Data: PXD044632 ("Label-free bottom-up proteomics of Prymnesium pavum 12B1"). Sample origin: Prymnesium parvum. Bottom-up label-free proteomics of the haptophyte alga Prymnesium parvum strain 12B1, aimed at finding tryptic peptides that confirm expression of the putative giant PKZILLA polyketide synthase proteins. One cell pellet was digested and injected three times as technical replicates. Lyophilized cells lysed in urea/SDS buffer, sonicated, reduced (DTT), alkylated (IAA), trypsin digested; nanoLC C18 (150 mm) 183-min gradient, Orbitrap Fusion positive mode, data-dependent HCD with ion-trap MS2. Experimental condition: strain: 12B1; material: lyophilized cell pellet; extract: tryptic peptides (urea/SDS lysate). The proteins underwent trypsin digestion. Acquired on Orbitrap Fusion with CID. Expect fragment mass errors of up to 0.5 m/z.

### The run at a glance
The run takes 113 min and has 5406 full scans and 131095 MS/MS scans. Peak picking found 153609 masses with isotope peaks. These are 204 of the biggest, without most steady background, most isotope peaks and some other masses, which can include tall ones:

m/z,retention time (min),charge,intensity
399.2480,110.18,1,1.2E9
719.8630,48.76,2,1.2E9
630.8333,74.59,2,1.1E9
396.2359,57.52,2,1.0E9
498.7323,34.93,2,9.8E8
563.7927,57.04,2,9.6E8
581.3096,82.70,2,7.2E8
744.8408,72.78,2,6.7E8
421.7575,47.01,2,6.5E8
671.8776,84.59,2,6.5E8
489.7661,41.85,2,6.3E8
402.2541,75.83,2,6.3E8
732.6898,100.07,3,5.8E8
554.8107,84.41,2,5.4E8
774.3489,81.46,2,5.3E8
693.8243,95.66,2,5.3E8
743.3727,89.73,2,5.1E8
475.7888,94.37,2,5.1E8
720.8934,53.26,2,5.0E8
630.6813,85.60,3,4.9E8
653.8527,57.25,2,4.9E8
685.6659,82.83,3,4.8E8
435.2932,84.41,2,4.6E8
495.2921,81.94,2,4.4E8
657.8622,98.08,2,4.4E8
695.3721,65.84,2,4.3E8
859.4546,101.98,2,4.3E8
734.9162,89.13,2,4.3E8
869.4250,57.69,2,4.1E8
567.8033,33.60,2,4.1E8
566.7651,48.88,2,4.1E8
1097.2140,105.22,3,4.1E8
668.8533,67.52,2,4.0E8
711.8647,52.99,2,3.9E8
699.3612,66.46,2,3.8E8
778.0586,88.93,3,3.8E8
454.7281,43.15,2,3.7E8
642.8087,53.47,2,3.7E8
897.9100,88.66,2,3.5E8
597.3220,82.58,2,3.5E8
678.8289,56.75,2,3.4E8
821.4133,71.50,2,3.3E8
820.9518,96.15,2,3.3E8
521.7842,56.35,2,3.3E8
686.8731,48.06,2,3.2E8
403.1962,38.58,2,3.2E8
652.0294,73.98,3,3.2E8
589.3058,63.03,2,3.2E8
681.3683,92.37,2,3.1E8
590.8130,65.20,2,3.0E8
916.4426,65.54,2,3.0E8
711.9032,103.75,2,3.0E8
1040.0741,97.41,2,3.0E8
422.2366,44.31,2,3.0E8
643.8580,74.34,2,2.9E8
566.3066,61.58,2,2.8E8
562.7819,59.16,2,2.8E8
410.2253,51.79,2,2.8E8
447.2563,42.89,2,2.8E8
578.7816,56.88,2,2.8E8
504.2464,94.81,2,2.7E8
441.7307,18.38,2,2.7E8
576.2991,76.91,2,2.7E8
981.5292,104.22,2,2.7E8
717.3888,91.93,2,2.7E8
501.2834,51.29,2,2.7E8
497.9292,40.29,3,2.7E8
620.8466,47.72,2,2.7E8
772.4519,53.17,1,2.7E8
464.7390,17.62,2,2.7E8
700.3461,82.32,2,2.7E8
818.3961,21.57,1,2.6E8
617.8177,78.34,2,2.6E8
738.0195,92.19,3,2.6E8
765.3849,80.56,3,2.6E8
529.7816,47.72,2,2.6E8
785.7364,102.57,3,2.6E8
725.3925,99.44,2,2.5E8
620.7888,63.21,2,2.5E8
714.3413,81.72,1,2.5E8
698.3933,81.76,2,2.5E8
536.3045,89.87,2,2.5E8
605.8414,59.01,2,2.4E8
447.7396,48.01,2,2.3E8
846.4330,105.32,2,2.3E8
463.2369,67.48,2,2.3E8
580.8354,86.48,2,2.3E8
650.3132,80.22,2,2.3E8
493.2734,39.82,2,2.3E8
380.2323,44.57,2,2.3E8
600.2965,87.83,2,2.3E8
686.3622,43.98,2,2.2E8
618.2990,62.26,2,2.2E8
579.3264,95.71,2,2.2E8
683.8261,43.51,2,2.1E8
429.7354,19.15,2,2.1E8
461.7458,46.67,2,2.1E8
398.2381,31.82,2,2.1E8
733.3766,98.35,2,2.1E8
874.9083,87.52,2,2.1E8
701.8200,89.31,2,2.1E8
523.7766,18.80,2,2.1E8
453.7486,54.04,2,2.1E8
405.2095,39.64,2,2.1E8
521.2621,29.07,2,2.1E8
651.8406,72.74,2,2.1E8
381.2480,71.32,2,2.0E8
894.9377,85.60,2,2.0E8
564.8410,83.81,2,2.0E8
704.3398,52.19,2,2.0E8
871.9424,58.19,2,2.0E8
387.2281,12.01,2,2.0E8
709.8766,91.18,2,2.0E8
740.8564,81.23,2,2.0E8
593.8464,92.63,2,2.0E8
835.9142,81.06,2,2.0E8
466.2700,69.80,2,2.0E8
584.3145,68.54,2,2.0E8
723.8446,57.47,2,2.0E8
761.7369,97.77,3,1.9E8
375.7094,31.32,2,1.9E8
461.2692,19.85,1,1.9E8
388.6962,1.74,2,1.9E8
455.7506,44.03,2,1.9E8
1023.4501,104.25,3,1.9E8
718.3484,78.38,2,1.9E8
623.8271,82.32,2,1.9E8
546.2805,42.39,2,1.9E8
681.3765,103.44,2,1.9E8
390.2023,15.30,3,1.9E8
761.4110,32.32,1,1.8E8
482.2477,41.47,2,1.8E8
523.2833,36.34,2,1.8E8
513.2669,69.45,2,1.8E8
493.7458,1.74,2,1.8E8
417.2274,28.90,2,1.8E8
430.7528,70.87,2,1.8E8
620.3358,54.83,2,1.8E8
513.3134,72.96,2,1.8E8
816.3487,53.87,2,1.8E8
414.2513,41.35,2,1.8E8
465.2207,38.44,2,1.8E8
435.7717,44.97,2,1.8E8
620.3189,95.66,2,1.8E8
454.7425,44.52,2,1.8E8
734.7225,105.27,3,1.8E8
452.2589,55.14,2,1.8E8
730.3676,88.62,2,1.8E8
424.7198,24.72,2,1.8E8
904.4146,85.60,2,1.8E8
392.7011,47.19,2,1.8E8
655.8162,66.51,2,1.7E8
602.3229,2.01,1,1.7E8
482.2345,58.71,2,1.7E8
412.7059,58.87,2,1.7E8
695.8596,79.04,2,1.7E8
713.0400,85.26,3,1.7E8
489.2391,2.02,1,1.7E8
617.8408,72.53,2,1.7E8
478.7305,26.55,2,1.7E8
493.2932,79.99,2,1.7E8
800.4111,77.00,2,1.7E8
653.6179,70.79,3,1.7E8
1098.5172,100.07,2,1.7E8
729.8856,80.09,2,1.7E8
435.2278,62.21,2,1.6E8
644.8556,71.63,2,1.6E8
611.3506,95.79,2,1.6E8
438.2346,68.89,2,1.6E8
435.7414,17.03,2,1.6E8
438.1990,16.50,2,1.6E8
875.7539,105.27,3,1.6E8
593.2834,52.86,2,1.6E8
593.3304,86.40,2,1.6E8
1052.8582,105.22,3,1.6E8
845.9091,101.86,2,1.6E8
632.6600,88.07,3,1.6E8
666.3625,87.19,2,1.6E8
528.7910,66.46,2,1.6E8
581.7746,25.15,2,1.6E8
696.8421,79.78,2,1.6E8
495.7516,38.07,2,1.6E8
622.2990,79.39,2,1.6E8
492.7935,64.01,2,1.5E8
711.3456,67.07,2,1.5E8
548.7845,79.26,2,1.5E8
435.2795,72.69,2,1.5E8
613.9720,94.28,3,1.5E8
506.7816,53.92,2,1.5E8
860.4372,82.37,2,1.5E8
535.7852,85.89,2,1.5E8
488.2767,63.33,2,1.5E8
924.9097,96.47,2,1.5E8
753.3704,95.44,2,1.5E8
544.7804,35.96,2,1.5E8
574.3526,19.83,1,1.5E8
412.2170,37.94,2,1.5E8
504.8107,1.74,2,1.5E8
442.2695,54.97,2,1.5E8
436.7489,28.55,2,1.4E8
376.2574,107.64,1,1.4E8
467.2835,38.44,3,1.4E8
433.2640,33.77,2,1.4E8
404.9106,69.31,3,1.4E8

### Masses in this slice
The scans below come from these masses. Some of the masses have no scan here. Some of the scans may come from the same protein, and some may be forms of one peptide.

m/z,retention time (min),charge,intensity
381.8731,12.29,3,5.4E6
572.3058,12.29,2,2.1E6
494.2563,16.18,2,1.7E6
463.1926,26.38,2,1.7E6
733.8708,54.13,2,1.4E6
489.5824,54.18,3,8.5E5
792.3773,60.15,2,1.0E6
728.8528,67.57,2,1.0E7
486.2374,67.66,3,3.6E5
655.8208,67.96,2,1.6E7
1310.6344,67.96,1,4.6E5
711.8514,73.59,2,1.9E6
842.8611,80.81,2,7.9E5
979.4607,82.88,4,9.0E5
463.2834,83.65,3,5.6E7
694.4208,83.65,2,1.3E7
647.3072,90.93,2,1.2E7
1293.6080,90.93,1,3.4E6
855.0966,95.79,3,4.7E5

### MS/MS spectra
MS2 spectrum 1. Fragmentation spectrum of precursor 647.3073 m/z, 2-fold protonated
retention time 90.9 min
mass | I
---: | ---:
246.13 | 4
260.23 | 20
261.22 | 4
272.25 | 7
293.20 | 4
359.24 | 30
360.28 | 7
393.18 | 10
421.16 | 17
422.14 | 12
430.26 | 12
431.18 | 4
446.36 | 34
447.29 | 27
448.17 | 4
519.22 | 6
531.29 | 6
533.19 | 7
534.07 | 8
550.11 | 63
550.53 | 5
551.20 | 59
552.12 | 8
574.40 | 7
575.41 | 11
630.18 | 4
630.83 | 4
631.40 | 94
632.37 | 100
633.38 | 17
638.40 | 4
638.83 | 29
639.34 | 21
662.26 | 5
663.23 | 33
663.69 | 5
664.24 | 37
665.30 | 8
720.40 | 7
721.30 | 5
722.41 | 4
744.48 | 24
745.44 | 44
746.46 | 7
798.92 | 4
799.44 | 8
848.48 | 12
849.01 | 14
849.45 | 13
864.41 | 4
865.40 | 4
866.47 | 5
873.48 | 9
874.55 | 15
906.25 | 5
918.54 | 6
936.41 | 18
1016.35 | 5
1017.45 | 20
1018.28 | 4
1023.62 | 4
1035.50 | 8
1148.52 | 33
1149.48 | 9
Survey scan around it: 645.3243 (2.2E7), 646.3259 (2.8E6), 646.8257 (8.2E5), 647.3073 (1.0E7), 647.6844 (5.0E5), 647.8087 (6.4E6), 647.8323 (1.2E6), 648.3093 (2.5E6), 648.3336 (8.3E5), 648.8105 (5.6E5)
ID: C(pyrocam)NYELGQSVLK
ID confidence: 90%
Next best: none found
Fragment assignments: 260.23 y2, 359.24 y3, 360.28 y3 M+1, 393.18 a3, 421.16 b3, 446.36 y4, 533.19 b4-NH3, 550.11 b4, 574.40 y5, 631.40 y6, 638.40 precursor-H2O^2, 663.23 b5, 720.40 b6, 744.48 y7, 848.48 b7, 873.48 y8, 1016.35 b9-H2O, 1017.45 b9-NH3, 1018.28 b9-NH3 M+1

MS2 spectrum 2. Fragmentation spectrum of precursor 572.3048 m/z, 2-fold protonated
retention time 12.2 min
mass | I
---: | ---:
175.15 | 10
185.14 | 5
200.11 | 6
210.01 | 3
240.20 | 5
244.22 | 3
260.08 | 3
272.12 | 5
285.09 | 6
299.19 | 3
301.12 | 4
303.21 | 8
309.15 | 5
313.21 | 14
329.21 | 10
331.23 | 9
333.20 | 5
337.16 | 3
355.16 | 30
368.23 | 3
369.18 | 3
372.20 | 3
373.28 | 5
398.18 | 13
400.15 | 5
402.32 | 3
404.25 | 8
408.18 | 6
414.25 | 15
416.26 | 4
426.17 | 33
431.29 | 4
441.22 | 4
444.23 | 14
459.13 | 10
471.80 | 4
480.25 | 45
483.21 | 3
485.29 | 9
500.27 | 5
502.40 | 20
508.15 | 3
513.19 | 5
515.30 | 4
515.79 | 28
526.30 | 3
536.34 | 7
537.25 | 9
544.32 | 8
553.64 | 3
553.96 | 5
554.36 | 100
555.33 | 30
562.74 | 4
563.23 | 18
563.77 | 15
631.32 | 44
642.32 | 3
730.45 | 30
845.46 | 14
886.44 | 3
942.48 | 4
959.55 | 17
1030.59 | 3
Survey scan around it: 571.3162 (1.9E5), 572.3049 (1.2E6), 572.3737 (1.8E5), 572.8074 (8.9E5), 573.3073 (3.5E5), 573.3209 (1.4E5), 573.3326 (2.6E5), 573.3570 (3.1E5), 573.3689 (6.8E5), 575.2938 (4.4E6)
ID: IANDVEAQKR
ID confidence: 99%
Next best: none found
Fragment assignments: 175.15 y1, 185.14 b2, 299.19 b3, 303.21 y2, 414.25 b4, 431.29 y3, 480.25 y8^2, 502.40 y4, 513.19 b5, 515.79 y9^2, 563.23 precursor-H2O^2, 631.32 y5, 642.32 b6, 730.45 y6, 845.46 y7, 942.48 y8-NH3, 959.55 y8, 1030.59 y9

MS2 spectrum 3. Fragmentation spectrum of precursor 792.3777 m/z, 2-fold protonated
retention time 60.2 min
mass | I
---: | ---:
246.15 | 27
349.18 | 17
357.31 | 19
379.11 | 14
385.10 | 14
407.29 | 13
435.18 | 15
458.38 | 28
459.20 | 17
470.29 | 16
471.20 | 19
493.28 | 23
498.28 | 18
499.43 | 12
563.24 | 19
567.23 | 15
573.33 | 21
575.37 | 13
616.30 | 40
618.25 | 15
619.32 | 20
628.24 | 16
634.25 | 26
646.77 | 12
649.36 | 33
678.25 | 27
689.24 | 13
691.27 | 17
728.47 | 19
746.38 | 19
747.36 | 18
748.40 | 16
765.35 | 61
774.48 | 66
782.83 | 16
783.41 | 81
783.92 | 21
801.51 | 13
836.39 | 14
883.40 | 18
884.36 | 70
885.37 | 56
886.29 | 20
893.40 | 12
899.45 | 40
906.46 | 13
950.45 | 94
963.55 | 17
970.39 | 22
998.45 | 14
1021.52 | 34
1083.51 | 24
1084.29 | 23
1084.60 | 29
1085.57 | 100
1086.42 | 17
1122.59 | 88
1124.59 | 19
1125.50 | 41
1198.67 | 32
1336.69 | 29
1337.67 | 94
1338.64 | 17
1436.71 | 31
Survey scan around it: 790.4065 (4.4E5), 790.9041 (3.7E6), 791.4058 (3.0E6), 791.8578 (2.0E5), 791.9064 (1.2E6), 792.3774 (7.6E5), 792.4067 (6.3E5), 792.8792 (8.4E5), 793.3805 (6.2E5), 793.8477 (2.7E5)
ID: GAYGITAGQSGGANGFR
ID confidence: 99%
Next best: none found
Fragment assignments: 349.18 b4, 379.11 y3, 493.28 y4, 563.24 b6, 616.30 b7-H2O, 618.25 y13^2, 634.25 b7, 646.77 y14^2, 678.25 y7, 691.27 b8, 728.47 y15^2, 765.35 y8, 783.41 precursor-H2O^2, 893.40 y9, 906.46 b10, 950.45 y10, 963.55 b11, 1021.52 y11, 1122.59 y12

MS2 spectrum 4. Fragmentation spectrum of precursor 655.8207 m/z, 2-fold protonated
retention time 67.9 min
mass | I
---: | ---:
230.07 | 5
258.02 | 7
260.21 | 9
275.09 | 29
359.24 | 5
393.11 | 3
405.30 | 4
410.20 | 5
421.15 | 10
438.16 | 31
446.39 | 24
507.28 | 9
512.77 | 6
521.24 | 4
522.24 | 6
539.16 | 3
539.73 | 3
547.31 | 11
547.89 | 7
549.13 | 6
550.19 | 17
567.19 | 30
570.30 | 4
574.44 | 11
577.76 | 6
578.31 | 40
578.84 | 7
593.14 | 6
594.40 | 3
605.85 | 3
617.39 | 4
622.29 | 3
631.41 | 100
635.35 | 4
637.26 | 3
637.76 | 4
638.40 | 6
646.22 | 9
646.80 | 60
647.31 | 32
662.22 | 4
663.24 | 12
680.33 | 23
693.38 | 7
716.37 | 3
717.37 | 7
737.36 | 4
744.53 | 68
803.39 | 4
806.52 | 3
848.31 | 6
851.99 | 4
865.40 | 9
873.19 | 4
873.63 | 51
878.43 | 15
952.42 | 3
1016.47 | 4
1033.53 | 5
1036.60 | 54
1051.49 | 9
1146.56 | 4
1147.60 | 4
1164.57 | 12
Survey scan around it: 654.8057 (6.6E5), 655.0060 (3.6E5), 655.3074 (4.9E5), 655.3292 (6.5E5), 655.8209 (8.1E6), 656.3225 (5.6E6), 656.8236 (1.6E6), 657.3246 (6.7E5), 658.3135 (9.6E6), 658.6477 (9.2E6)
Against scan 1, the neutral mass is about 17.03 Da heavier. Shared peaks include that scan's y2, y3, y4, y5, y6, y7 and y8. Shifted by that mass: that scan's b3 to 438.16, b4 to 567.19, b5 to 680.33, b6 to 737.36, b7 to 865.40.
ID: C(cam)NYELGQSVLK
ID confidence: 99%
Next best: none found
Fragment assignments: 258.02 b2-NH3, 260.21 y2, 275.09 b2, 359.24 y3, 410.20 a3, 421.15 b3-NH3, 438.16 b3, 446.39 y4, 539.16 a4, 550.19 b4-NH3, 567.19 b4, 574.44 y5, 631.41 y6, 646.80 precursor-H2O^2, 662.22 b5-H2O, 663.24 b5-NH3, 680.33 b5, 737.36 b6, 744.53 y7, 848.31 b7-NH3, 865.40 b7, 873.63 y8, 952.42 b8, 1033.53 b9-H2O, 1036.60 y9, 1051.49 b9, 1146.56 b10-H2O, 1147.60 b10-NH3, 1164.57 b10

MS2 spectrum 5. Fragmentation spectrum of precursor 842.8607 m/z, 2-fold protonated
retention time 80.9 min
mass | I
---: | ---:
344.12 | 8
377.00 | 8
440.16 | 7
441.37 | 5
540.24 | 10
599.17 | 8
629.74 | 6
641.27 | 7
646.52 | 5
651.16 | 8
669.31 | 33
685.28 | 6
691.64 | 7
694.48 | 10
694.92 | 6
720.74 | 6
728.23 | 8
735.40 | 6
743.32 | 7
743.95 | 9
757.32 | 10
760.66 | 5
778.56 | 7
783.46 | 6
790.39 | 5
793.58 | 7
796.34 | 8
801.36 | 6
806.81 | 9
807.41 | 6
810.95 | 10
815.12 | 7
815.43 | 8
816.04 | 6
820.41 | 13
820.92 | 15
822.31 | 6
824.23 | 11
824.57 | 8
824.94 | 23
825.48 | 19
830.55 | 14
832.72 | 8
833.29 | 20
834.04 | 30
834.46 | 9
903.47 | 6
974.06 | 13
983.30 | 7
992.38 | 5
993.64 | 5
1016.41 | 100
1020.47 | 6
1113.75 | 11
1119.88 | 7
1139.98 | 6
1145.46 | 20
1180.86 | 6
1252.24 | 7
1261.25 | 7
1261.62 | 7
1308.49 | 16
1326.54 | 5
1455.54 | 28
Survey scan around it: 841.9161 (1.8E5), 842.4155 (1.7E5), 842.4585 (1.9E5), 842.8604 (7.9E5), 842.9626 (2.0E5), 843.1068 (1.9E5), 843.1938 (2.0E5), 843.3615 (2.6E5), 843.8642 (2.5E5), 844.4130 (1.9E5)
ID: TQFYEPNEEDWAR
ID confidence: 90%
Next best: none found
Fragment assignments: 377.00 b3, 540.24 b4, 641.27 a5, 651.16 b5-H2O, 669.31 b5, 728.23 y11^2, 834.04 precursor-H2O^2, 992.38 b8-NH3, 1016.41 y8, 1145.46 y9, 1308.49 y10, 1455.54 y11

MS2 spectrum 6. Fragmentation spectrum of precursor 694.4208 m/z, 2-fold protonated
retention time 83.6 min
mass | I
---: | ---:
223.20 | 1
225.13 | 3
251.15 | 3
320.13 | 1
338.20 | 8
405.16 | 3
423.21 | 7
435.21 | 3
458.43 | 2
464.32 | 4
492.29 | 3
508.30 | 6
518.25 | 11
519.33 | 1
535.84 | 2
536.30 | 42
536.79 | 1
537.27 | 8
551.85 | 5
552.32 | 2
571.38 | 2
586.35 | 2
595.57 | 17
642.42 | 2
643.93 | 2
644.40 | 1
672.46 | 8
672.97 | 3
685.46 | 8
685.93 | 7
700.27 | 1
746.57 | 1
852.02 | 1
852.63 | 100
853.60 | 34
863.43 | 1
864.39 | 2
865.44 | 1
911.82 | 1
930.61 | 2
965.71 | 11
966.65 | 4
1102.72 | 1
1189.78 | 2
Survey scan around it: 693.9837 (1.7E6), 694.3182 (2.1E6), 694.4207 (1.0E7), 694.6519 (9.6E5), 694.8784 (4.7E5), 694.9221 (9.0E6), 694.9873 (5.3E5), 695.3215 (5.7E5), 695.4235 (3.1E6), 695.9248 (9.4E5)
ID: TPSHIPIALGIIR
ID confidence: 99%
Next best: none found
Fragment assignments: 405.16 b4-H2O, 423.21 b4, 508.30 a5, 518.25 b5-H2O, 519.33 b5-H2O M+1, 536.30 b5, 551.85 y10^2, 571.38 y5, 595.57 y11^2, 685.46 precursor-H2O^2, 852.63 y8, 853.60 y8 M+1, 930.61 b9, 965.71 y9, 966.65 y9 M+1, 1189.78 y11

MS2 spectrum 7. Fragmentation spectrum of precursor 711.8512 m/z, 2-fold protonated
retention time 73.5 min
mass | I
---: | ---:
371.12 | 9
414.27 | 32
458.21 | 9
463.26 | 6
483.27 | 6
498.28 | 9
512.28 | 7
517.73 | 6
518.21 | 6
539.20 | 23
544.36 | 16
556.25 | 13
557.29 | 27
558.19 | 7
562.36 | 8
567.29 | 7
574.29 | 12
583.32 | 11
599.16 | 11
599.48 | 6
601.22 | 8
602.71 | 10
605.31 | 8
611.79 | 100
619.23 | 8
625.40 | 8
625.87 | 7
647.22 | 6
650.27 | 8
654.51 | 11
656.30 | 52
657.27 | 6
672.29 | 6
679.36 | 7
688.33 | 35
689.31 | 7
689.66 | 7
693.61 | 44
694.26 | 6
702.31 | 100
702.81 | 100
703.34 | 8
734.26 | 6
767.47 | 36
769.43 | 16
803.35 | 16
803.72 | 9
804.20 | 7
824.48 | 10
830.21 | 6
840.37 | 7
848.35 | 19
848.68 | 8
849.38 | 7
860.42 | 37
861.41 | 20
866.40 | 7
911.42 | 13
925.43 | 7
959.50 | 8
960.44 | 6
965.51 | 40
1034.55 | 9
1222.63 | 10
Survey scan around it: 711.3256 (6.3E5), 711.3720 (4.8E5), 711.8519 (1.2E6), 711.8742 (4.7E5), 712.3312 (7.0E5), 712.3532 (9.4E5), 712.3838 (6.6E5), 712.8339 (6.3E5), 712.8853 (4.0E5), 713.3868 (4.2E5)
ID: VTPDVAALGTC(cam)YR
ID confidence: 99%
Next best: none found
Fragment assignments: 498.28 y3, 512.28 b5, 583.32 b6, 599.16 y4, 611.79 y11^2, 654.51 b7, 656.30 y5, 657.27 y5 M+1, 702.81 precursor-H2O^2, 767.47 b8, 769.43 y6, 824.48 b9, 840.37 y7, 911.42 y8, 925.43 b10, 1222.63 y11

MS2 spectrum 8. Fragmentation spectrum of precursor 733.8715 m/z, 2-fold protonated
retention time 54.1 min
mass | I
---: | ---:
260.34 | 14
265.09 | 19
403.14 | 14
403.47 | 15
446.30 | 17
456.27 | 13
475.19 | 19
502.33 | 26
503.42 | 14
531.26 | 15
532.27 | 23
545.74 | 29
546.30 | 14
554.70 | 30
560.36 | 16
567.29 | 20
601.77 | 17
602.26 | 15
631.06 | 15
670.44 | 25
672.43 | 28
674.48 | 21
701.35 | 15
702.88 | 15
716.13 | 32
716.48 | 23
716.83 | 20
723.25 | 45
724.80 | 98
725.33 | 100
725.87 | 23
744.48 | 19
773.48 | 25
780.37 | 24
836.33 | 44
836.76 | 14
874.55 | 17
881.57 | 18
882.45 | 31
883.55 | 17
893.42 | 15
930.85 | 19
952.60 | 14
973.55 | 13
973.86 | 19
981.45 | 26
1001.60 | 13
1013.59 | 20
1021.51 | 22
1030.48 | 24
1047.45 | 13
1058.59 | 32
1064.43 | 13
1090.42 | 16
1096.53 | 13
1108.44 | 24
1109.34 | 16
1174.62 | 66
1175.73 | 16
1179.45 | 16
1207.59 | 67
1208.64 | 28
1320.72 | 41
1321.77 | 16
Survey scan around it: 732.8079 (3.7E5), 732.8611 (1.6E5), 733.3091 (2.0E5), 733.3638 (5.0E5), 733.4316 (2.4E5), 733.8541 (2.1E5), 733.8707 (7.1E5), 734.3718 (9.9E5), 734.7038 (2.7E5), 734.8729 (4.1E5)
Relative to scan 4, this peptide measures about 156.10 Da heavier. Shared peaks include scan 4's y2, y4 and y7. Shifted by that mass: that scan's b4 to 723.25 (b5 here), b5 to 836.33 (b6 here), b6 to 893.42 (b7 here), b7 to 1021.51 (b8 here), b8 to 1108.44 (b9 here).
ID: RC(cam)NYELGQSVLK
ID confidence: 99%
Next best: none found
Fragment assignments: 260.34 y2, 403.14 a3, 446.30 y4, 723.25 b5, 725.33 precursor-H2O^2, 744.48 y7, 836.33 b6, 893.42 b7, 1021.51 b8, 1090.42 b9-H2O, 1108.44 b9, 1109.34 b9 M+1, 1207.59 b10, 1208.64 b10 M+1, 1320.72 b11, 1321.77 b11 M+1

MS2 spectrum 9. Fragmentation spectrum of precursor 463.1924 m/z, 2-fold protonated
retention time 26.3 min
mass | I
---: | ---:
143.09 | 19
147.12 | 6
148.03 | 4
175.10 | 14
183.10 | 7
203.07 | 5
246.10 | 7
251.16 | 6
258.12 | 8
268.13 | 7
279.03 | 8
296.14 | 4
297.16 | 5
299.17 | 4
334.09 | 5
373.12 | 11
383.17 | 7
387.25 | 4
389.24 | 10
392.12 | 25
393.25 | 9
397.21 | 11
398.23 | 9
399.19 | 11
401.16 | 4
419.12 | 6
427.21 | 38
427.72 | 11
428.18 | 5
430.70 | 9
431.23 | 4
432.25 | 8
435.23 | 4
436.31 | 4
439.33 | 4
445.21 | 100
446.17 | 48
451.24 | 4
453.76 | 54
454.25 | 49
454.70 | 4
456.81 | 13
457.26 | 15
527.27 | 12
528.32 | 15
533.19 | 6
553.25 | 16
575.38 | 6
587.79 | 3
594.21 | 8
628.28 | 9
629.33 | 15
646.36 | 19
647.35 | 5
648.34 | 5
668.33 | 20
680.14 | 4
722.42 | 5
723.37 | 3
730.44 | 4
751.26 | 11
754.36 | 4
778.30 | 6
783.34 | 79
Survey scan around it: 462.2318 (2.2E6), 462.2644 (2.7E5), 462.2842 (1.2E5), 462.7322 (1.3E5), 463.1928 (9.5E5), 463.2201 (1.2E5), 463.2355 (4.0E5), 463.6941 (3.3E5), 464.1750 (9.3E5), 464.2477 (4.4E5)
ID: AADDC(cam)FAR
ID confidence: 99%
Next best: none found
Fragment assignments: 143.09 b2, 175.10 y1, 246.10 y2, 258.12 b3, 373.12 b4, 392.12 y6^2, 393.25 y3, 427.72 y7^2, 453.76 precursor-H2O^2, 533.19 b5, 553.25 y4, 668.33 y5, 680.14 b6, 751.26 b7, 783.34 y6

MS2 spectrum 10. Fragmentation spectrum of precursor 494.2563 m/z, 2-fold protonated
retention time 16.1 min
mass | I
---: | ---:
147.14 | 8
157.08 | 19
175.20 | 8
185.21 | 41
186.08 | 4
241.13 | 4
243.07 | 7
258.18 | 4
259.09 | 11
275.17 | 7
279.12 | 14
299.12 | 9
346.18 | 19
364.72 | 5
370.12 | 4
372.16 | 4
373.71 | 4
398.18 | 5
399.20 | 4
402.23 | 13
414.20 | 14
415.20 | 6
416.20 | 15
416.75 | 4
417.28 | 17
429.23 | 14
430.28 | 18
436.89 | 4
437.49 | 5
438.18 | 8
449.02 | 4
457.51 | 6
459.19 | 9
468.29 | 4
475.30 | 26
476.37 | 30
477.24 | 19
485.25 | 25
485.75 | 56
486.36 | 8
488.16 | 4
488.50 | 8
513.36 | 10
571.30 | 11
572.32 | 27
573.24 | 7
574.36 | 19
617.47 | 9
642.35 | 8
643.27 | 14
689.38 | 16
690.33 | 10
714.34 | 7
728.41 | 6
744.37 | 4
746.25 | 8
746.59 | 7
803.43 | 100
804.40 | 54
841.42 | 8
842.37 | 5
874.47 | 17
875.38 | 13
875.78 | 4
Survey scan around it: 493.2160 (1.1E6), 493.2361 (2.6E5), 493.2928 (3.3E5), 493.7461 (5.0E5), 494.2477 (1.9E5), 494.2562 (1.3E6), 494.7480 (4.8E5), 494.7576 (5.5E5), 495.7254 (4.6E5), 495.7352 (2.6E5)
Compared with scan 2, the neutral mass is about 156.10 Da lighter. The peaks in common include that scan's b2, b3, b4, b5 and b6. Moved by the same mass: that scan's y2 to 147.14 (y1 here), y3 to 275.17 (y2 here), y4 to 346.18 (y3 here), y5 to 475.30 (y4 here), y6 to 574.36 (y5 here).
ID: IANDVEAQK
ID confidence: 99%
Next best: none found
Fragment assignments: 147.14 y1, 157.08 a2, 185.21 b2, 258.18 y2-NH3, 275.17 y2, 299.12 b3, 346.18 y3, 402.23 y7^2, 414.20 b4, 475.30 y4, 485.75 precursor-H2O^2, 513.36 b5, 574.36 y5, 642.35 b6, 689.38 y6, 803.43 y7, 804.40 y7 M+1, 841.42 b8, 842.37 b8 M+1, 874.47 y8

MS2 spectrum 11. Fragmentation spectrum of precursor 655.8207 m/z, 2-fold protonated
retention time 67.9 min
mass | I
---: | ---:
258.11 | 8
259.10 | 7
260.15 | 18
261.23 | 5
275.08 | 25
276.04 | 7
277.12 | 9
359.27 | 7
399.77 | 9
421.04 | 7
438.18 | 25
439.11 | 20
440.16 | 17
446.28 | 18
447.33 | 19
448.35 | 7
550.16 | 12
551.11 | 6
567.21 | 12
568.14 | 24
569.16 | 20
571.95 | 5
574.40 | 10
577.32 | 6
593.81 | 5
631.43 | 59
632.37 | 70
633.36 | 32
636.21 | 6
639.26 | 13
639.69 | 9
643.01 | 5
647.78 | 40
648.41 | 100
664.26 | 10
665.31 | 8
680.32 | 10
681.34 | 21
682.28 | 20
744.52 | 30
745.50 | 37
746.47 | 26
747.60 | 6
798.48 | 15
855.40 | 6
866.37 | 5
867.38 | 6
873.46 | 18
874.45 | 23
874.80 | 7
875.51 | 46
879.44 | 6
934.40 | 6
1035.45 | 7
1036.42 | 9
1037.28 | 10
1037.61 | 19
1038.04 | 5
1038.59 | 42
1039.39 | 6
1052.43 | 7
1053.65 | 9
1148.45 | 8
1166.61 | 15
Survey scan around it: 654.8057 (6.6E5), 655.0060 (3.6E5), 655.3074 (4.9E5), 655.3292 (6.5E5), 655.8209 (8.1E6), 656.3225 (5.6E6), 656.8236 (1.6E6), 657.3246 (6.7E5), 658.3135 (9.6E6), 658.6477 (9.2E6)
The same precursor as scan 4 and at about the same time. The peaks in common include that scan's y2, y3, y4, y5, y6, y7, y8 and y9.
ID: C(cam)NYELGQSVLK
ID confidence: 99%
Next best: none found
Fragment assignments: 258.11 b2-NH3, 260.15 y2, 275.08 b2, 359.27 y3, 421.04 b3-NH3, 438.18 b3, 446.28 y4, 550.16 b4-NH3, 551.11 b4-NH3 M+1, 567.21 b4, 574.40 y5, 631.43 y6, 647.78 precursor-NH3^2, 680.32 b5, 744.52 y7, 855.40 y8-H2O, 873.46 y8, 934.40 b8-H2O, 1036.42 y9

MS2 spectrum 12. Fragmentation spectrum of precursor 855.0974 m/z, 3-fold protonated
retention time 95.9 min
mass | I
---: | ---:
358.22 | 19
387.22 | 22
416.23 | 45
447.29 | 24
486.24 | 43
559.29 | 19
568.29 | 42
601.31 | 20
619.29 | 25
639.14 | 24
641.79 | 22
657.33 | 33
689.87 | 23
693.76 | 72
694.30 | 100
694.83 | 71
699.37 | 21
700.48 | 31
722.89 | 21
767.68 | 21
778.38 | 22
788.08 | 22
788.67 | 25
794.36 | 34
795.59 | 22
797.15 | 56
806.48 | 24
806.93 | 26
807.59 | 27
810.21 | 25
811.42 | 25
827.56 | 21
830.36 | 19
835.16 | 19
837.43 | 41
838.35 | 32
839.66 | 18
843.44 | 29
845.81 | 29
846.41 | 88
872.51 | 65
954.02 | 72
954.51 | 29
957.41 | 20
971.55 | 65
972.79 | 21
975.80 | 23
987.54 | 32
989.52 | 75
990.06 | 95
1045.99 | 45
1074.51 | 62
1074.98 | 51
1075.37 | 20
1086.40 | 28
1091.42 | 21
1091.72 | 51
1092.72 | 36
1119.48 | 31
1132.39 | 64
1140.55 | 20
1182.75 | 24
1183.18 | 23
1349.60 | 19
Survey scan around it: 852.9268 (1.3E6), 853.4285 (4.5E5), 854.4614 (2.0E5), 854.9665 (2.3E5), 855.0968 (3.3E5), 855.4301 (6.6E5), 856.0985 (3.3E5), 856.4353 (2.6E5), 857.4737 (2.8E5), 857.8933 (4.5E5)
ID: AGATDGIAYSLVTEKDPDSAVDLVR
ID confidence: 99%
Next best: none found
Fragment assignments: 387.22 y3, 416.23 b5, 568.29 b7-H2O, 601.31 y5, 657.33 b8, 722.89 y13^2, 788.08 b16-H2O^2, 797.15 b16^2, 845.81 b17^2, 872.51 y16^2, 954.02 y17^2, 971.55 y9, 989.52 y18^2, 1045.99 y19^2, 1074.51 y20^2, 1086.40 y10, 1119.48 b12, 1132.39 y21^2, 1182.75 y22^2, 1349.60 b14

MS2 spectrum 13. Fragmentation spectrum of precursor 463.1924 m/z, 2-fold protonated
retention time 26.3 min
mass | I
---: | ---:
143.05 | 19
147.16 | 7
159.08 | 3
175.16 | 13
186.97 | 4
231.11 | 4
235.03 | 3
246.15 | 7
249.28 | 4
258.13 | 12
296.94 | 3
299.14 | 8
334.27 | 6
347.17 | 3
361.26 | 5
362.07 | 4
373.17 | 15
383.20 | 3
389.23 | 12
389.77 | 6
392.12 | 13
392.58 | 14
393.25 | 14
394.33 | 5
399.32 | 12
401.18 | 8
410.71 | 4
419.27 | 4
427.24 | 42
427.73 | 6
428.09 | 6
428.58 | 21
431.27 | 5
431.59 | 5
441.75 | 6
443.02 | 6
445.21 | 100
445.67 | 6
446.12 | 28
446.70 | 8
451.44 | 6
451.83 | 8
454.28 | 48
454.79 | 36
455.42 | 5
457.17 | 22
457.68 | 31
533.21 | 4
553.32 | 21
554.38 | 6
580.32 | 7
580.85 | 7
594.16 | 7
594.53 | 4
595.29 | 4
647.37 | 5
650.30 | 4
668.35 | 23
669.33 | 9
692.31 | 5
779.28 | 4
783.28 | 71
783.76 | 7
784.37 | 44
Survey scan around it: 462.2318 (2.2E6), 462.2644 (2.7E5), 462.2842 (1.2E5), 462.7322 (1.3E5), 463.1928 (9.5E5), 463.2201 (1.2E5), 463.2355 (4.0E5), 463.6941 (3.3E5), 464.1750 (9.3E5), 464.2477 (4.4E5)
Same precursor as scan 9 and at about the same time. Shared peaks include scan 9's y1, y2, y3, y4, y5, y6, y6^2 and y7^2.
ID: AADDC(cam)FAR
ID confidence: 99%
Next best: none found
Fragment assignments: 143.05 b2, 175.16 y1, 246.15 y2, 258.13 b3, 373.17 b4, 392.12 y6^2, 393.25 y3, 394.33 y3 M+1, 427.73 y7^2, 454.28 precursor-H2O^2, 533.21 b5, 553.32 y4, 554.38 y4 M+1, 650.30 y5-H2O, 668.35 y5, 669.33 y5 M+1, 783.28 y6

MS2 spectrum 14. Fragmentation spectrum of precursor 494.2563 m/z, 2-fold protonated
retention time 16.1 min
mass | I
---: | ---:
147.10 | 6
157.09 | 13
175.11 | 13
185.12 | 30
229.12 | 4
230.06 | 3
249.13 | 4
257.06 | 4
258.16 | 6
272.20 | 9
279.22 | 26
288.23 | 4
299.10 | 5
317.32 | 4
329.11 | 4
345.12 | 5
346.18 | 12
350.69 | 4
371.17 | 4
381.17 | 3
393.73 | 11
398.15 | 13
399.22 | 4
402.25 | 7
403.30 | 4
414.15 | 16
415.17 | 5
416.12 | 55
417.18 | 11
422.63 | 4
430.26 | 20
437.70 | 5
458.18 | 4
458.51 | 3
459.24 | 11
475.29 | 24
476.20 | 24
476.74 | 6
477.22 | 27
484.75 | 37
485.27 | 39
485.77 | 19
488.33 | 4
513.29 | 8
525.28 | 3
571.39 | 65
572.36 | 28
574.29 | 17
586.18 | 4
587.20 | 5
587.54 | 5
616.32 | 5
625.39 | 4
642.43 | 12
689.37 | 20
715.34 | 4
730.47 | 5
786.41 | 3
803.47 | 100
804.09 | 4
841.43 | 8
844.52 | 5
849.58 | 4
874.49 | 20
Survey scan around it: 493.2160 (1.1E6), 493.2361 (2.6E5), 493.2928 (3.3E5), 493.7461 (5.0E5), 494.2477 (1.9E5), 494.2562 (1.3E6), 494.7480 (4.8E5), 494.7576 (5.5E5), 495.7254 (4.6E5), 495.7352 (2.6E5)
Same precursor as scan 10 and at about the same time. Shared peaks include scan 10's y1, y3, y4, y5, y6, y7, y7^2 and y8.
ID: IANDVEAQK
ID confidence: 99%
Next best: none found
Fragment assignments: 147.10 y1, 157.09 a2, 185.12 b2, 258.16 y2-NH3, 299.10 b3, 329.11 y3-NH3, 346.18 y3, 402.25 y7^2, 414.15 b4, 415.17 b4 M+1, 437.70 y8^2, 458.18 y4-NH3, 475.29 y4, 485.27 precursor-H2O^2, 513.29 b5, 574.29 y5, 625.39 b6-NH3, 642.43 b6, 689.37 y6, 786.41 y7-NH3, 803.47 y7, 841.43 b8, 874.49 y8

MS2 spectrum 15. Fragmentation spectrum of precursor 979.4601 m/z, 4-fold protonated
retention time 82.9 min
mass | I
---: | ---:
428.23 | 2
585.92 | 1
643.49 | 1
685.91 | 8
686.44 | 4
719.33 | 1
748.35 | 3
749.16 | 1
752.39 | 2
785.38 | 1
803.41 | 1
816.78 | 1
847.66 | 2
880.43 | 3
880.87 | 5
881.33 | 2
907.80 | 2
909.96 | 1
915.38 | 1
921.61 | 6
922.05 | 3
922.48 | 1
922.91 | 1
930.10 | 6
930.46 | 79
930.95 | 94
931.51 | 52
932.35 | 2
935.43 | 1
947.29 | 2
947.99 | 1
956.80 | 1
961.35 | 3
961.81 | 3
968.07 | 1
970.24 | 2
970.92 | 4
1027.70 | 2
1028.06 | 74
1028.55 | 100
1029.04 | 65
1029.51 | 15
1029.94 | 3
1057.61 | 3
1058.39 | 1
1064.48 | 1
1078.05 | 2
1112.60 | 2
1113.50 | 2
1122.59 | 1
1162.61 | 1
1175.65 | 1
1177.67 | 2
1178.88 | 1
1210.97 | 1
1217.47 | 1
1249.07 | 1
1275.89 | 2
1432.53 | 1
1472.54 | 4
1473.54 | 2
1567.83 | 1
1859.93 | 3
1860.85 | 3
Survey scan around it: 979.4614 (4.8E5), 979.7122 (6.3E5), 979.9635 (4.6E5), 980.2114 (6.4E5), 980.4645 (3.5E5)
ID: no confident match

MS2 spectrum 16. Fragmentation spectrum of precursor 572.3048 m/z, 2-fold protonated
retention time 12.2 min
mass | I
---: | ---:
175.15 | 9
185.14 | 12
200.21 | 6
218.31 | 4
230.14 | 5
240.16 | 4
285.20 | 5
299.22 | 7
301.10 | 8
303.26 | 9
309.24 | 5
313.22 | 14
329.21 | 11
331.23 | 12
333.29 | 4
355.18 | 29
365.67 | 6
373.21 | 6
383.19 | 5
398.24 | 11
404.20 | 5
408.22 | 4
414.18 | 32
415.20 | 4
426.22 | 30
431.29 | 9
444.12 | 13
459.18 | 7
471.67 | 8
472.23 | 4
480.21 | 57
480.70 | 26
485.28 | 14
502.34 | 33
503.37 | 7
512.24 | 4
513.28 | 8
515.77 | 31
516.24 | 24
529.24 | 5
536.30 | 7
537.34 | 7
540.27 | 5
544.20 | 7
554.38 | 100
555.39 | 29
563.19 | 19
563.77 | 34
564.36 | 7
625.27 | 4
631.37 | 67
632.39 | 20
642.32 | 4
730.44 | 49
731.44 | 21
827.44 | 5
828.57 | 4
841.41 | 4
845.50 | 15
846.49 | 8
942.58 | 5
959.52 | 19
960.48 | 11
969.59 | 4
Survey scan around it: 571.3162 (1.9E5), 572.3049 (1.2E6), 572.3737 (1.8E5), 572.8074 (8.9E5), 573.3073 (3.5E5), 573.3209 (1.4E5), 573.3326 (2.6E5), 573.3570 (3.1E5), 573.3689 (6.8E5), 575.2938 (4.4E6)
Same precursor as scan 2 and at about the same time. Shared peaks include scan 2's y3, y4, y5, y6, y7, y8, y8^2 and y9^2.
ID: IANDVEAQKR
ID confidence: 99%
Next best: none found
Fragment assignments: 175.15 y1, 185.14 b2, 285.20 y2-H2O, 299.22 b3, 303.26 y2, 414.18 b4, 415.20 b4 M+1, 431.29 y3, 480.21 y8^2, 502.34 y4, 503.37 y4 M+1, 513.28 b5, 515.77 y9^2, 563.19 precursor-H2O^2, 625.27 b6-NH3, 631.37 y5, 632.39 y5 M+1, 642.32 b6, 730.44 y6, 731.44 y6 M+1, 827.44 y7-H2O, 841.41 b8, 845.50 y7, 846.49 y7 M+1, 959.52 y8, 960.48 y8 M+1, 969.59 b9

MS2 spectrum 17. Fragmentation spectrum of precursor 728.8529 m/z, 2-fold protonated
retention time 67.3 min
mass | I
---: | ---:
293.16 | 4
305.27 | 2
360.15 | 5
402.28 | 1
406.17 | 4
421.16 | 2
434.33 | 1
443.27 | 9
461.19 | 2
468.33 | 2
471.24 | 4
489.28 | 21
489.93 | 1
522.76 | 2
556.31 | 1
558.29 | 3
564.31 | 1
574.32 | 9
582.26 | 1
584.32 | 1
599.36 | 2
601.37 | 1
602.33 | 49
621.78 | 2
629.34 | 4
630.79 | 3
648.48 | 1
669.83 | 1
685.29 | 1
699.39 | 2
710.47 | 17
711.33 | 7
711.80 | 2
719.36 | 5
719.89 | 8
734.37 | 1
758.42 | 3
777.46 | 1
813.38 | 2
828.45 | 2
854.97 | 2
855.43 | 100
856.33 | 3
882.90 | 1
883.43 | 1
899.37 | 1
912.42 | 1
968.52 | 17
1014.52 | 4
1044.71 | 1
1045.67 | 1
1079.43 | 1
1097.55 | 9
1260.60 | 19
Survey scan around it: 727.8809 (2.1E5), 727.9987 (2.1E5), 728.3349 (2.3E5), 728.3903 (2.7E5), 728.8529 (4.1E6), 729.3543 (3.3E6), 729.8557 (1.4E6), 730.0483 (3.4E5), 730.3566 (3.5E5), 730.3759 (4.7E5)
ID: PVYELPEADGGGPR
ID confidence: 99%
Next best: none found
Fragment assignments: 360.15 b3, 443.27 y5, 461.19 a4, 471.24 b4-H2O, 489.28 b4, 558.29 y6, 574.32 a5, 602.33 b5, 621.78 y12-H2O^2, 629.34 y7, 630.79 y12^2, 719.89 precursor-H2O^2, 758.42 y8, 828.45 b7, 855.43 y9, 856.33 y9 M+1, 968.52 y10, 1014.52 b9, 1097.55 y11, 1260.60 y12

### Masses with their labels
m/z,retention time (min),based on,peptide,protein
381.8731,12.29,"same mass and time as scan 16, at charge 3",IANDVEAQKR,Uncharacterized protein (A0AB34IIB7)
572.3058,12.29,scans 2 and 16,IANDVEAQKR,Uncharacterized protein (A0AB34IIB7)
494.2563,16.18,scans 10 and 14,IANDVEAQK,Uncharacterized protein (A0AB34IIB7)
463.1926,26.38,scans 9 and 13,AADDC(cam)FAR,Peptidase S53 domain-containing protein (A0AB34JK48)
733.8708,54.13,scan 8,RC(cam)NYELGQSVLK,Phospholipid scramblase (A0AB34JD23)
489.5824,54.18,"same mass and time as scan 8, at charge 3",RC(cam)NYELGQSVLK,Phospholipid scramblase (A0AB34JD23)
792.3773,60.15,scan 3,GAYGITAGQSGGANGFR,Methyltransferase type 11 domain-containing protein (A0AB34J1S3)
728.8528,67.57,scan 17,PVYELPEADGGGPR,Phospholipid scramblase (A0AB34JD23)
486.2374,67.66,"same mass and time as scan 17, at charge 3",PVYELPEADGGGPR,Phospholipid scramblase (A0AB34JD23)
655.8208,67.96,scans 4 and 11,C(cam)NYELGQSVLK,Phospholipid scramblase (A0AB34JD23)
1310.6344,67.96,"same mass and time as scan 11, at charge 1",C(cam)NYELGQSVLK,Phospholipid scramblase (A0AB34JD23)
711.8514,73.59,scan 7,VTPDVAALGTC(cam)YR,Peptidase S53 domain-containing protein (A0AB34JK48)
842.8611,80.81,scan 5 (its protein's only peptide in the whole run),TQFYEPNEEDWAR,Ion transport domain-containing protein (A0AB34IHU5) (rests on one peptide)
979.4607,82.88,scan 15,unknown,-
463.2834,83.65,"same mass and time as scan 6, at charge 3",TPSHIPIALGIIR,Phospholipid scramblase (A0AB34JD23)
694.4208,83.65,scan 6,TPSHIPIALGIIR,Phospholipid scramblase (A0AB34JD23)
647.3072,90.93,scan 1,C(pyrocam)NYELGQSVLK,Phospholipid scramblase (A0AB34JD23)
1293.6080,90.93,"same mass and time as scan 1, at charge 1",C(pyrocam)NYELGQSVLK,Phospholipid scramblase (A0AB34JD23)
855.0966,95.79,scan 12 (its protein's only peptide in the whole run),AGATDGIAYSLVTEKDPDSAVDLVR,RNA helicase (A0AB34IEP3) (rests on one peptide)

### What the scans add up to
- Scans 1, 4, 6, 8, 11 and 17: 4 peptides of Phospholipid scramblase (AB1Y20_003080, A0AB34JD23). These scans cover residues 62-73 and 99-125 of its 273 residues.
- Scans 2, 10, 14 and 16: 2 peptides of Uncharacterized protein (AB1Y20_013463, A0AB34IIB7). These scans cover residues 246-255 of its 305 residues.
- Scans 7, 9 and 13: 2 peptides of Peptidase S53 domain-containing protein (AB1Y20_021266, A0AB34JK48). These scans cover residues 310-317 and 415-427 of its 525 residues.